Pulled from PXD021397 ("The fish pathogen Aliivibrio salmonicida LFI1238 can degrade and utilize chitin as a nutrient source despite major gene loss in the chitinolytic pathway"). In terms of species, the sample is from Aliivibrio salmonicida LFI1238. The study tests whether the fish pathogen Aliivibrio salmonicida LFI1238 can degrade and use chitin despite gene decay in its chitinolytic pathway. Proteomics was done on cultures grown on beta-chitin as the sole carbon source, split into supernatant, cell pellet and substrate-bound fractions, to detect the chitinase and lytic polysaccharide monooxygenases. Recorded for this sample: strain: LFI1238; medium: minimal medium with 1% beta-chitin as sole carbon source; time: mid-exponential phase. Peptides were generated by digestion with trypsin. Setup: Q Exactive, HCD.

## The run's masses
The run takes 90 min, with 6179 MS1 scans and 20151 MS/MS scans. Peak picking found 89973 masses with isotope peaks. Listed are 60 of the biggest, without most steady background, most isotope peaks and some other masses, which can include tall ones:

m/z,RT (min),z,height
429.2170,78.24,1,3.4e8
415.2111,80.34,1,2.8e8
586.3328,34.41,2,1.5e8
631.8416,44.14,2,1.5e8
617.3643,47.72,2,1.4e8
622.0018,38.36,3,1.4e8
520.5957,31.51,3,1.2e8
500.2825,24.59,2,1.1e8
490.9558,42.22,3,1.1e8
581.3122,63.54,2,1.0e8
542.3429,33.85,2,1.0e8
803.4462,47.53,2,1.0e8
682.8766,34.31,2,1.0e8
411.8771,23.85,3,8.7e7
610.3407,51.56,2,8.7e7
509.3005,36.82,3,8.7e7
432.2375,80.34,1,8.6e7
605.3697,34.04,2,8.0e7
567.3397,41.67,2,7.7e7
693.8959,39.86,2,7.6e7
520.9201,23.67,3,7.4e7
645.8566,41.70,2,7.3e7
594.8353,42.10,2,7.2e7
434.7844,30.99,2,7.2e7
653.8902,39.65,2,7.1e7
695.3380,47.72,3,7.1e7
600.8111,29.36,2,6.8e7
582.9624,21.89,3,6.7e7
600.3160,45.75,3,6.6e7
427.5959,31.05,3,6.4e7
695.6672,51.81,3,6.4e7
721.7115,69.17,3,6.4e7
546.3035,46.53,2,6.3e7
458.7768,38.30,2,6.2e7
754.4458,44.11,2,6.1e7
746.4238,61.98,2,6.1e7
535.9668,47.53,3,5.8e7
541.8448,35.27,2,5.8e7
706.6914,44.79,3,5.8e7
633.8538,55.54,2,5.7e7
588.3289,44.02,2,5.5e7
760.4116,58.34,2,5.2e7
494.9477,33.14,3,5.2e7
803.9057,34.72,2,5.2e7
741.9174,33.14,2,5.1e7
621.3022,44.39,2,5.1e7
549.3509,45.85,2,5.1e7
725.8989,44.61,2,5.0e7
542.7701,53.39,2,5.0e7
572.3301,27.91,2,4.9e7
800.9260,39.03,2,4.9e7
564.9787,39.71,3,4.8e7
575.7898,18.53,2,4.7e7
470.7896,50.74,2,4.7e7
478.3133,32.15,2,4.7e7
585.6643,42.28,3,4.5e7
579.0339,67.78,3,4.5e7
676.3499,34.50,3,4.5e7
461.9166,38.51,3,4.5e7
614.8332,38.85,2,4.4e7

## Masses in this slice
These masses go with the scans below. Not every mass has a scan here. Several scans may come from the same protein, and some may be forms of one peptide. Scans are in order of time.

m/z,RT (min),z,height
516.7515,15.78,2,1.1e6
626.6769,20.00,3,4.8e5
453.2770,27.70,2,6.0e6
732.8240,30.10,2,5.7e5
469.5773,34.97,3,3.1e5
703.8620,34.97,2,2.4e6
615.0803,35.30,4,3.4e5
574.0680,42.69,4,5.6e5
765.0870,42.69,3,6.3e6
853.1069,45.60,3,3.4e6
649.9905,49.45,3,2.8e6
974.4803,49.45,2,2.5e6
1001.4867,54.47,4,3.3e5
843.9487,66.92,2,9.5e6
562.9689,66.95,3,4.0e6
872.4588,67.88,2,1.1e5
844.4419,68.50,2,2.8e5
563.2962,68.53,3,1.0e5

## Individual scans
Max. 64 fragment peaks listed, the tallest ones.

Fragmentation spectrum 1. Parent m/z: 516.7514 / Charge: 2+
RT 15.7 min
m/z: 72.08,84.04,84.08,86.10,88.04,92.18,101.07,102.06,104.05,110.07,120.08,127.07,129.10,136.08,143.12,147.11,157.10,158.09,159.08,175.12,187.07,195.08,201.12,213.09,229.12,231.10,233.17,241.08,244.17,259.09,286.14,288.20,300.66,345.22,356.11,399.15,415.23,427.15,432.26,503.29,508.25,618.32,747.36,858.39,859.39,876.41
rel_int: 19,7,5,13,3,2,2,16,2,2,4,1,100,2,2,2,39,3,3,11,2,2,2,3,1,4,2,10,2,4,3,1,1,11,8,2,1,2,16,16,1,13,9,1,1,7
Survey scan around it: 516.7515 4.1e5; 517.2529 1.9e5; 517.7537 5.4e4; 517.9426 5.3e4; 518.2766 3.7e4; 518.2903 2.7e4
Assignment: GVEEDASGLR - very strong
Protein: Aminotransferase (aspC, B6EMI6)
Fragment annotation: 72.08 imm V, 84.04 imm E-18, 86.10 imm L/I, 88.04 imm D, 102.06 imm E, 129.10 a2, 157.10 b2, 158.09 y1-17, 159.08 int(AS), 175.12 y1, 187.07 int(DA), 201.12 int(VE-28), 229.12 int(VE), 231.10 int(EE-28), 241.08 int(EE-18), 259.09 int(EE), 286.14 b3, 288.20 y2, 300.66 y6-18(2+), 345.22 y3, 415.23 y4-17, 432.26 y4, 503.29 y5, 618.32 y6, 747.36 y7, 858.39 b9, 876.41 y8

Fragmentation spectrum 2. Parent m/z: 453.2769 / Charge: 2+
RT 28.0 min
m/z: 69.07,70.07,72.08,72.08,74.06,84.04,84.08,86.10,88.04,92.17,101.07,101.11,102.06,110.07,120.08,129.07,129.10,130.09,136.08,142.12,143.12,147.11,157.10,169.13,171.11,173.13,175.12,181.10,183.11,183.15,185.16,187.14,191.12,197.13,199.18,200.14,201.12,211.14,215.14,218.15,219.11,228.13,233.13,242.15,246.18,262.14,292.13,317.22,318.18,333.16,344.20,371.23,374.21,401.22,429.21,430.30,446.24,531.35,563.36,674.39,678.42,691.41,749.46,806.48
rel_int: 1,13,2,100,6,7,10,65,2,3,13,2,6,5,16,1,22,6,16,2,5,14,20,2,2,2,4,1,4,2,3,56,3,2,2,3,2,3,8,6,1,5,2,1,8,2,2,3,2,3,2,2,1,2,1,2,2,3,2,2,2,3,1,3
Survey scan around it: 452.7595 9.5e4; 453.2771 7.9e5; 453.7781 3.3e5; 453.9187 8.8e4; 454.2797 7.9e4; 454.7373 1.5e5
Assignment: VGAFTLVAK - very strong
Protein: Aminotransferase (aspC, B6EMI6)
Fragment annotation: 72.08 imm V, 74.06 imm T, 84.08 imm K-17, 86.10 imm L/I, 101.07 int(GA-28), 101.11 imm K, 120.08 imm F, 129.07 int(GA), 129.10 a2, 130.09 y1-17, 143.12 int(VA-28), 147.11 y1, 157.10 b2, 171.11 int(VA), 187.14 int(TL-28), 191.12 int(AF-28), 197.13 int(TL-18), 200.14 a3, 201.12 y2-17, 215.14 int(TL), 218.15 y2, 219.11 int(AF), 228.13 b3, 317.22 y3, 430.30 y4, 531.35 y5, 678.42 y6, 749.46 y7, 806.48 y8

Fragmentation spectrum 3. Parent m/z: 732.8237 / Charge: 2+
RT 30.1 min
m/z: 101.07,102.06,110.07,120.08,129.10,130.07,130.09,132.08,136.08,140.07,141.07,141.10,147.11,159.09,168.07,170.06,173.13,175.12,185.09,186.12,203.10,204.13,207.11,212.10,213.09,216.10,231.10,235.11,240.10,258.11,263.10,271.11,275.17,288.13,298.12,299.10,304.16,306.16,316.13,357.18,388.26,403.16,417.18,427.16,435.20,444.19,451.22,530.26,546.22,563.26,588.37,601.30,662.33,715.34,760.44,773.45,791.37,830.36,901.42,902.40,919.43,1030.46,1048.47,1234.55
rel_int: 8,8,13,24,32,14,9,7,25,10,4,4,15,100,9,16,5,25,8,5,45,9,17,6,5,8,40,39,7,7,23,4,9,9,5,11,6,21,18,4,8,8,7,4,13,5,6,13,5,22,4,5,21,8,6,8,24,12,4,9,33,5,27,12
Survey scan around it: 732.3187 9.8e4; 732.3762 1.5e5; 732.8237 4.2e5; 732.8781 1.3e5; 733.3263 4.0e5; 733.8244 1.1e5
Assignment: TEWEQEVQEMR - very strong
Protein: Aminotransferase (aspC, B6EMI6)
Fragment annotation: 101.07 imm Q, 102.06 imm E, 159.09 imm W, 175.12 y1, 203.10 a2, 213.09 b2-18, 231.10 b2, 240.10 int(EQ-18), 258.11 int(EQ), 288.13 int(EW-28), 298.12 int(EW-18), 306.16 y2, 316.13 int(EW), 357.18 int(QEV), 417.18 b3, 435.20 y3, 444.19 int(WEQ), 451.22 y7-18(2+), 546.22 b4, 563.26 y4, 662.33 y5, 791.37 y6, 901.42 y7-18, 919.43 y7, 1048.47 y8, 1234.55 y9

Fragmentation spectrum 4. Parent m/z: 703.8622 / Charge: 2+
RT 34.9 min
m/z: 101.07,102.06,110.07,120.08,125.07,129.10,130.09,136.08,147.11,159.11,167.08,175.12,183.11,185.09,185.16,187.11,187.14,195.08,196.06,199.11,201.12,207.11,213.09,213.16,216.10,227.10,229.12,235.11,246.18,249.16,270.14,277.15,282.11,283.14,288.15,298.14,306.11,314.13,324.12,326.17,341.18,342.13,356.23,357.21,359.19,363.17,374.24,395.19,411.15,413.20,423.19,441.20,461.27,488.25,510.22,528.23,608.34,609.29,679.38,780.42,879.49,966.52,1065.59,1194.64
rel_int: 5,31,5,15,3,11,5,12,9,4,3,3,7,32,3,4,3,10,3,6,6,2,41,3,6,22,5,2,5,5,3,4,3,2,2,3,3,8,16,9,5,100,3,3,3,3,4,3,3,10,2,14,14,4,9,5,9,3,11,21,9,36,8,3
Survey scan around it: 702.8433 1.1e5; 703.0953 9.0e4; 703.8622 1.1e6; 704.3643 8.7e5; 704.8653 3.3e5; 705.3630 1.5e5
Assignment: DPEVSVTAFSQVK - very strong
Protein: Aminotransferase (aspC, B6EMI6)
Fragment annotation: 101.07 imm Q, 102.06 imm E, 120.08 imm F, 129.10 y1-18, 130.09 y1-17, 147.11 y1, 159.11 int(VS-28), 183.11 int(VT-18), 185.09 a2, 187.11 int(VS), 195.08 b2-18, 199.11 int(PE-28), 201.12 int(VT), 207.11 int(FS-28), 213.09 b2, 216.10 int(SQ), 227.10 int(PE), 229.12 int(EV), 235.11 int(FS), 246.18 y2, 270.14 int(SVT-18), 288.15 int(SVT), 314.13 a3, 324.12 b3-18, 326.17 int(PEV), 342.13 b3, 356.23 y3-18, 357.21 y3-17, 359.19 int(SVTA), 363.17 int(FSQ), 374.24 y3, 413.20 a4, 423.19 b4-18, 441.20 b4, 461.27 y4, 510.22 b5-18, 528.23 b5, 608.34 y5, 609.29 b6-18, 679.38 y6, 780.42 y7, 879.49 y8, 966.52 y9, 1065.59 y10, 1194.64 y11

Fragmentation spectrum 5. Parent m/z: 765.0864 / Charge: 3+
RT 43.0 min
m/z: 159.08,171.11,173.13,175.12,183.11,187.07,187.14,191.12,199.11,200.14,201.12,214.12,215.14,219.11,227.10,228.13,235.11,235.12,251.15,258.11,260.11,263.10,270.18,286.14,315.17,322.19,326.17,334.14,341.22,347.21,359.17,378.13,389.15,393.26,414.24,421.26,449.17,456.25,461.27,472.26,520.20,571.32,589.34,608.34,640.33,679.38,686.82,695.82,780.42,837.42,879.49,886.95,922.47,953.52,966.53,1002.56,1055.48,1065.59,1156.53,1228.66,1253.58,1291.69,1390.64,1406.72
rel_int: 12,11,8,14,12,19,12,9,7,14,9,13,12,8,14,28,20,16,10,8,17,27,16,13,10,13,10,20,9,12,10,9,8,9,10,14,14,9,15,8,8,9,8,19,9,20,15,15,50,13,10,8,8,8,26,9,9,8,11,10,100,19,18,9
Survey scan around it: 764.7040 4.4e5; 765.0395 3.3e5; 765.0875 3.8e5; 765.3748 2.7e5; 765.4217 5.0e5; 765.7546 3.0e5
Against scan 4, the neutral mass is about 886.53 Da heavier. Shared peaks include that scan's y4, y5, y6, y7, y8, y9 and y10. Moved by the same mass: that scan's b3 to 1228.66 (b12 here).
Assignment: VGAFTLVAKDPEVSVTAFSQVK - very strong
Protein: Aminotransferase (aspC, B6EMI6)
Fragment annotation: 200.14 a3, 228.13 b3, 315.17 int(AKD), 326.17 int(PEV), 414.24 int(VAKD), 461.27 y4, 571.32 b6-18, 589.34 b6, 608.34 y5, 679.38 y6, 780.42 y7, 879.49 y8, 966.53 y9, 1002.56 b10, 1065.59 y10, 1228.66 b12, 1291.69 y12, 1406.72 y13
Likely interfering peptide: ADFDAVVAIHPTGSEEFVTMR (3+), giving 175.12 y1, 187.07 b2, 334.14 b3, 449.17 b4, 520.20 b5, 1055.48 y9, 1156.53 y10, 1253.58 y11, 1390.64 y12

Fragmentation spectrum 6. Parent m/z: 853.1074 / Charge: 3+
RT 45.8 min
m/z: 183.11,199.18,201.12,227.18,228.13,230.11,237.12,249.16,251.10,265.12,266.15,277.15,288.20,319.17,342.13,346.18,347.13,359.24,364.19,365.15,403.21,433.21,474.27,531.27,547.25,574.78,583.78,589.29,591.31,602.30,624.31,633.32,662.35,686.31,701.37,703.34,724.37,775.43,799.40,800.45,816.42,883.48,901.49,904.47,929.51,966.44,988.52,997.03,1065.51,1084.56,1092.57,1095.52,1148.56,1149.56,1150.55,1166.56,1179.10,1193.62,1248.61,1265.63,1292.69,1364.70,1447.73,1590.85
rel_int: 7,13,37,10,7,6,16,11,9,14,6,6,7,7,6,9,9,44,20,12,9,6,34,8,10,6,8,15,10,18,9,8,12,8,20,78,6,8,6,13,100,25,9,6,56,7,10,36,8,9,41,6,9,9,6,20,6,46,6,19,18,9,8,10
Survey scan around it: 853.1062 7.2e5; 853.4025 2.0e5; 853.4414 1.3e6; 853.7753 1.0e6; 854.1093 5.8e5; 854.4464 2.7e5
Assignment: SIYSNPPAHGAAVVTYILNDDALR - very strong
Protein: Aminotransferase (aspC, B6EMI6)
Fragment annotation: 183.11 b2-18, 199.18 int(IL-28), 201.12 b2, 227.18 int(IL), 228.13 int(LN), 237.12 int(TY-28), 249.16 int(IY-28), 251.10 int(YS), 265.12 int(TY), 266.15 int(PPA), 277.15 int(IY), 288.20 y2, 346.18 b3-18, 347.13 int(YSN-18), 359.24 y3, 364.19 b3, 365.15 int(YSN), 403.21 int(PPAH), 433.21 b4-18, 474.27 y4, 531.27 int(PPAHGA), 547.25 b5-18, 574.78 b12-18(2+), 583.78 b12(2+), 589.29 y5, 624.31 b13-18(2+), 633.32 b13(2+), 686.31 y6-17, 703.34 y6, 724.37 b15-18(2+), 799.40 y7-17, 816.42 y7, 929.51 y8, 988.52 y19-17(2+), 997.03 y19(2+), 1092.57 y9, 1095.52 b11, 1166.56 b12, 1179.10 y22(2+), 1193.62 y10, 1248.61 b13-17, 1265.63 b13, 1292.69 y11, 1364.70 b14, 1447.73 b15-18, 1590.85 y15

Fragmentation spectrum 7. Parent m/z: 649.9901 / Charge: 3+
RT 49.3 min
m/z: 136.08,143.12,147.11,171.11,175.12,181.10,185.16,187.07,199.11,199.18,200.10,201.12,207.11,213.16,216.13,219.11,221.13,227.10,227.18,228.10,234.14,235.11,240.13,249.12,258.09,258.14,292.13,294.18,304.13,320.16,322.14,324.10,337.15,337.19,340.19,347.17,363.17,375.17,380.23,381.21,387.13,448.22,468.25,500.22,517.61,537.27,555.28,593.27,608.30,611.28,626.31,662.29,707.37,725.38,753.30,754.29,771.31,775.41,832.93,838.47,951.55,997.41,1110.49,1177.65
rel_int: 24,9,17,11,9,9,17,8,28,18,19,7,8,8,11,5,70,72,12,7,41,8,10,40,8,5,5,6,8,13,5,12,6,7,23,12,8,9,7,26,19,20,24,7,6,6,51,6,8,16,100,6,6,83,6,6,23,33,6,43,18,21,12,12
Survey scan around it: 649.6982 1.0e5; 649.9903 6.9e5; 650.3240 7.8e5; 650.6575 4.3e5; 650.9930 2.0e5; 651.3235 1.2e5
Assignment: TFAQYC(cam)PELLVASSFSK - very strong
Protein: Aminotransferase (aspC, B6EMI6)
Fragment annotation: 136.08 imm Y, 143.12 int(VA-28), 147.11 y1, 171.11 int(VA), 185.16 int(LV-28), 199.11 int(PE-28), 199.18 int(LL-28), 200.10 int(AQ), 207.11 int(SF-28), 213.16 int(LV), 216.13 y2-18, 219.11 int(FA), 221.13 a2, 227.10 int(PE), 227.18 int(LL), 234.14 y2, 235.11 int(SF), 240.13 int(VAS-18), 249.12 b2, 258.09 int(C(cam)P), 258.14 int(VAS), 292.13 int(QY), 304.13 int(SSF-18), 320.16 b3, 322.14 int(SSF), 324.10 int(YC(cam)), 340.19 int(PEL), 347.17 int(FAQ), 363.17 int(AQY), 381.21 y3, 387.13 int(C(cam)PE), 448.22 b4, 468.25 y4, 500.22 int(C(cam)PEL), 537.27 y5-18, 555.28 y5, 593.27 b5-18, 608.30 y6-18, 611.28 b5, 626.31 y6, 707.37 y7-18, 725.38 y7, 753.30 b6-18, 754.29 b6-17, 771.31 b6, 838.47 y8, 951.55 y9, 997.41 b8, 1110.49 b9, 1177.65 y11

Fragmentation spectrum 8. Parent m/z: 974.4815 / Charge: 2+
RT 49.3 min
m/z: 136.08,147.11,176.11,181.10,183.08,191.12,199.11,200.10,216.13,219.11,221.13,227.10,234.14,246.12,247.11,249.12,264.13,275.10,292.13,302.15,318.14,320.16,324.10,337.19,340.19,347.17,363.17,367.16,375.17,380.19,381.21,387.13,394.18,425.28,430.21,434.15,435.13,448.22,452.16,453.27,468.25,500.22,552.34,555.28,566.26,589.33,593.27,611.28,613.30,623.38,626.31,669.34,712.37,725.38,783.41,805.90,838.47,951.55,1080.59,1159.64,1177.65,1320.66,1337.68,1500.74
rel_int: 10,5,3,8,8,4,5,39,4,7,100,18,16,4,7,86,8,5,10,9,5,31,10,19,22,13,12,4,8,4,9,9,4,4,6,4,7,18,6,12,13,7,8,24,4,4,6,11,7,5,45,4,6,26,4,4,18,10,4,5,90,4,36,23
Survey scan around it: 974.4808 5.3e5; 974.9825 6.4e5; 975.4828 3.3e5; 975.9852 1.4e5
The same neutral mass as scan 7, at another charge and at about the same time. Recurring here: scan 7's y3, y4, y5, y6, y7, y8, y9 and y11.
Assignment: TFAQYC(cam)PELLVASSFSK - very strong
Protein: Aminotransferase (aspC, B6EMI6)
Fragment annotation: 136.08 imm Y, 147.11 y1, 191.12 int(FA-28), 199.11 int(PE-28), 200.10 int(AQ), 216.13 y2-18, 219.11 int(FA), 221.13 a2, 227.10 int(PE), 234.14 y2, 249.12 b2, 264.13 int(QY-28), 292.13 int(QY), 302.15 b3-18, 320.16 b3, 324.10 int(YC(cam)), 340.19 int(PEL), 347.17 int(FAQ), 363.17 int(AQY), 381.21 y3, 387.13 int(C(cam)PE), 430.21 b4-18, 448.22 b4, 452.16 int(QYC(cam)), 453.27 int(PELL), 468.25 y4, 500.22 int(C(cam)PEL), 552.34 int(PELLV), 555.28 y5, 589.33 y11(2+), 593.27 b5-18, 611.28 b5, 623.38 int(PELLVA), 626.31 y6, 669.34 y12(2+), 725.38 y7, 805.90 y14-18(2+), 838.47 y8, 951.55 y9, 1080.59 y10, 1159.64 y11-18, 1177.65 y11, 1320.66 y12-17, 1337.68 y12, 1500.74 y13

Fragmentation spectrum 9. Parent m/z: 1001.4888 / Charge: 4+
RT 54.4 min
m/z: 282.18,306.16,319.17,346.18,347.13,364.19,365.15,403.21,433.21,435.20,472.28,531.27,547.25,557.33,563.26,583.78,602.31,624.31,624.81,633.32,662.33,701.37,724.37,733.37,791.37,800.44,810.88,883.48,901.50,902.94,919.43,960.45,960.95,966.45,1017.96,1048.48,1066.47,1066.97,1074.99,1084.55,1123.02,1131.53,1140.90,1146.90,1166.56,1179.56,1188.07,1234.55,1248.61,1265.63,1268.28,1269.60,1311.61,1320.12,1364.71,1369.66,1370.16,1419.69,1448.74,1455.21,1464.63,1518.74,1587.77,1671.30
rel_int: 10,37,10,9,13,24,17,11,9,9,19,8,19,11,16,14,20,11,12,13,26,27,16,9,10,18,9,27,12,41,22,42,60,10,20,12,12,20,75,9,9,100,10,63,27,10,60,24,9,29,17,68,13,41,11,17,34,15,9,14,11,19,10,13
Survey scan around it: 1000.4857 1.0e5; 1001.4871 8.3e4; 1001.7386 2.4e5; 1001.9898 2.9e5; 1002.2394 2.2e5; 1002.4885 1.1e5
Compared with scan 6, this peptide measures about 1445.63 Da heavier. Recurring here: scan 6's b3, b12, b12(2+), b13, b13(2+) and b14.
Assignment: SIYSNPPAHGAAVVTYILNDDALRTEWEQEVQEMR - very strong
Protein: Aminotransferase (aspC, B6EMI6)
Fragment annotation: 306.16 y2, 346.18 b3-18, 347.13 int(YSN-18), 364.19 b3, 365.15 int(YSN), 403.21 int(PPAH), 433.21 b4-18, 435.20 y3, 531.27 int(PPAHGA), 547.25 b5-18, 563.26 y4, 583.78 b12(2+), 624.31 b13-18(2+), 624.81 b13-18(2+) isotope, 633.32 b13(2+), 724.37 b15-18(2+), 733.37 b15(2+), 791.37 y6, 810.88 y12(2+), 902.94 y14(2+), 919.43 y7, 960.45 y15(2+), 960.95 y15(2+) isotope, 1017.96 y16(2+), 1048.48 y8, 1066.47 y17-17(2+), 1066.97 y17-17(2+) isotope, 1074.99 y17(2+), 1123.02 y18-17(2+), 1131.53 y18(2+), 1146.90 y30(3+), 1166.56 b12, 1179.56 y19-17(2+), 1188.07 y19(2+), 1234.55 y9, 1248.61 b13-17, 1265.63 b13, 1268.28 y33(3+), 1269.60 y20(2+), 1311.61 y21-17(2+), 1320.12 y21(2+), 1364.71 b14, 1369.66 y22(2+), 1370.16 y22(2+) isotope, 1518.74 y26(2+), 1671.30 b30(2+)

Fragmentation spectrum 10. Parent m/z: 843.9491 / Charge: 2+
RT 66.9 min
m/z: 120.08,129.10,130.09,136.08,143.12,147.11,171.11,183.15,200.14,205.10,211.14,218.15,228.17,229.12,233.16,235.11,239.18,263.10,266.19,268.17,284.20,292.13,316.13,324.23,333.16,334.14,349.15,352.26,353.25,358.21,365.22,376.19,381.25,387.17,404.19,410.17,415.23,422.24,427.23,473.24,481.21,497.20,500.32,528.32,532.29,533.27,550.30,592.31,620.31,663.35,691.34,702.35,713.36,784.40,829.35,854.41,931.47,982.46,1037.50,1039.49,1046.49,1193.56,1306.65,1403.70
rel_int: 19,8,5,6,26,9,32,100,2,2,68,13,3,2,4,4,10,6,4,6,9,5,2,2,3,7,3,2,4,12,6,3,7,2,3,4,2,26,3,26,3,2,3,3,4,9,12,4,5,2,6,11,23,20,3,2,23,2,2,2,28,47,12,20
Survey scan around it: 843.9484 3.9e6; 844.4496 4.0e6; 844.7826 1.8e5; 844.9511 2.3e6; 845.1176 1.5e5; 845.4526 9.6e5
Assignment: GLLPLFDFAYQGFAK - very strong
Protein: Aminotransferase (aspC, B6EMI6)
Fragment annotation: 120.08 imm F, 129.10 y1-18, 130.09 y1-17, 136.08 imm Y, 143.12 a2, 147.11 y1, 171.11 b2, 183.15 int(LP-28), 200.14 y2-18, 205.10 int(GF), 211.14 int(LP), 218.15 y2, 235.11 int(AY), 263.10 int(FD), 266.19 b3-18, 284.20 b3, 292.13 int(YQ), 324.23 int(LLP), 333.16 int(QGF), 334.14 int(DFA), 349.15 int(YQG), 353.25 a4, 358.21 int(PLF), 365.22 y3, 376.19 int(LFD), 381.25 b4, 404.19 int(QGFA), 410.17 int(FDF), 422.24 y4, 473.24 int(PLFD), 481.21 int(FDFA), 497.20 int(DFAY), 533.27 y5-17, 550.30 y5, 620.31 int(PLFDF), 691.34 int(PLFDFA), 702.35 y12(2+), 713.36 y6, 784.40 y7, 931.47 y8, 1046.49 y9, 1193.56 y10, 1306.65 y11, 1403.70 y12

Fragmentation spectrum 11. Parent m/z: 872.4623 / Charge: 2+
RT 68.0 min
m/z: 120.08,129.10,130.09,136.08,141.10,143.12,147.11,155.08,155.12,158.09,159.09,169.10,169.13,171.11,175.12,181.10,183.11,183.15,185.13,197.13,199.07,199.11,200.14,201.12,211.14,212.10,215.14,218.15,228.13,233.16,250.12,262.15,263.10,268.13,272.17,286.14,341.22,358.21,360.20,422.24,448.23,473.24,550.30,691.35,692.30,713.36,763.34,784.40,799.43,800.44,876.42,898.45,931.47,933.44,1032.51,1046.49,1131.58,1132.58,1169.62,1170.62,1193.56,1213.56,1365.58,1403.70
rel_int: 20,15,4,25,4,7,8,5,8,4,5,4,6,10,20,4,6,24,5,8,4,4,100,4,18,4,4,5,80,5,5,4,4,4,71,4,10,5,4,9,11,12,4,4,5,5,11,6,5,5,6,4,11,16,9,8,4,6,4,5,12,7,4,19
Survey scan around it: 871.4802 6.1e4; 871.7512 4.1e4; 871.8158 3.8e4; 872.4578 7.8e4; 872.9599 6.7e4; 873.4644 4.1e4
Relative to scan 10, this peptide measures about 57.03 Da heavier. Shared peaks include scan 10's y4, y5, y6, y7, y8, y9, y10 and y12. Moved by the same mass: that scan's b2 to 228.13, b3 to 341.22.
Assignment: (cam)-GLLPLFDFAYQGFAK - moderate
Protein: Aminotransferase (aspC, B6EMI6), if the peptide is right
Fragment annotation: 120.08 imm F, 129.10 y1-18, 130.09 y1-17, 136.08 imm Y, 147.11 y1, 183.15 int(LP-28), 200.14 a2, 201.12 y2-17, 211.14 int(LP), 218.15 y2, 228.13 b2, 263.10 int(FD), 341.22 b3, 358.21 int(PLF), 422.24 y4, 473.24 int(PLFD), 550.30 y5, 691.35 int(PLFDFA), 713.36 y6, 784.40 y7, 931.47 y8, 1046.49 y9, 1193.56 y10, 1403.70 y12

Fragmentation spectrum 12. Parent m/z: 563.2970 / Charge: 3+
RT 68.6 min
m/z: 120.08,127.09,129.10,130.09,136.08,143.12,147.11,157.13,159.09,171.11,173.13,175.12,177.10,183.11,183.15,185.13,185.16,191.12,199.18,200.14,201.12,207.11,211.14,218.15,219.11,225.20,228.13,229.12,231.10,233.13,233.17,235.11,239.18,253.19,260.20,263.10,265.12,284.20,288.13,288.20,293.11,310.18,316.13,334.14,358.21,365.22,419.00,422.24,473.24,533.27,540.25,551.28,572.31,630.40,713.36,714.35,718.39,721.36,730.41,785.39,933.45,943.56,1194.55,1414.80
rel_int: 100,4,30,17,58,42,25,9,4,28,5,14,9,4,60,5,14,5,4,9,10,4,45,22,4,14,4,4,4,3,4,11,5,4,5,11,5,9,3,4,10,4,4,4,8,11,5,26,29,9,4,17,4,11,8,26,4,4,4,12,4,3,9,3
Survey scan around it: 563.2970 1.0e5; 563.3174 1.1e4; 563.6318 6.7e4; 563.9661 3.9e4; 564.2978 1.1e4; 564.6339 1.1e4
Relative to scan 10, this peptide measures about 0.99 Da heavier. Recurring here: that scan's b2, b3, y1, y2, y3 and y4. Moved by the same mass: that scan's y5 to 551.28, y6 to 714.35, y7 to 785.39, y10 to 1194.55.
Assignment: GLLPLFDFAYQ(deam)GFAK - very strong
Protein: Aminotransferase (aspC, B6EMI6)
Fragment annotation: 120.08 imm F, 129.10 y1-18, 130.09 y1-17, 136.08 imm Y, 143.12 a2, 147.11 y1, 171.11 b2, 183.11 y3(2+), 183.15 int(LP-28), 191.12 int(FA-28), 200.14 y2-18, 201.12 y2-17, 207.11 int(AY-28), 211.14 int(LP), 218.15 y2, 219.11 int(FA), 235.11 int(AY), 263.10 int(FD), 265.12 int(YQ(deam)-28), 284.20 b3, 293.11 int(YQ(deam)), 334.14 int(DFA), 358.21 int(PLF), 365.22 y3, 422.24 y4, 473.24 int(PLFD), 551.28 y5, 714.35 y6, 785.39 y7, 1194.55 y10

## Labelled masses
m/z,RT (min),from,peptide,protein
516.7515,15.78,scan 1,GVEEDASGLR,aspC
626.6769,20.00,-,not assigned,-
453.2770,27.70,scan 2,VGAFTLVAK,aspC
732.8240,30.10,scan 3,TEWEQEVQEMR,aspC
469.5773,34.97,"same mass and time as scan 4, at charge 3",DPEVSVTAFSQVK,aspC
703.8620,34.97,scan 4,DPEVSVTAFSQVK,aspC
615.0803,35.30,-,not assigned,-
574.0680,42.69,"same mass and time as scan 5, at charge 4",VGAFTLVAKDPEVSVTAFSQVK,aspC
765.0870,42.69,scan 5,VGAFTLVAKDPEVSVTAFSQVK,aspC
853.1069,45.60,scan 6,SIYSNPPAHGAAVVTYILNDDALR,aspC
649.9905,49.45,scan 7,TFAQYC(cam)PELLVASSFSK,aspC
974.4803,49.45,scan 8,TFAQYC(cam)PELLVASSFSK,aspC
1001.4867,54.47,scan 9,SIYSNPPAHGAAVVTYILNDDALRTEWEQEVQEMR,aspC
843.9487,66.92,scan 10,GLLPLFDFAYQGFAK,aspC
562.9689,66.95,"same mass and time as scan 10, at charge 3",GLLPLFDFAYQGFAK,aspC
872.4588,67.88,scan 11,(cam)-GLLPLFDFAYQGFAK (uncertain),"aspC, if the peptide is right"
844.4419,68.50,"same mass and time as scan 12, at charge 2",GLLPLFDFAYQ(deam)GFAK,aspC
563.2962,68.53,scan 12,GLLPLFDFAYQ(deam)GFAK,aspC

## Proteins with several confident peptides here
- Scans 1, 2, 3, 4, 5, 6, 7, 8, 9, 10 and 12: 9 peptides of Aminotransferase (aspC, B6EMI6). These scans cover residues 208-249, 258-279 and 284-318 of its 399 residues. Scan 11 may belong here too.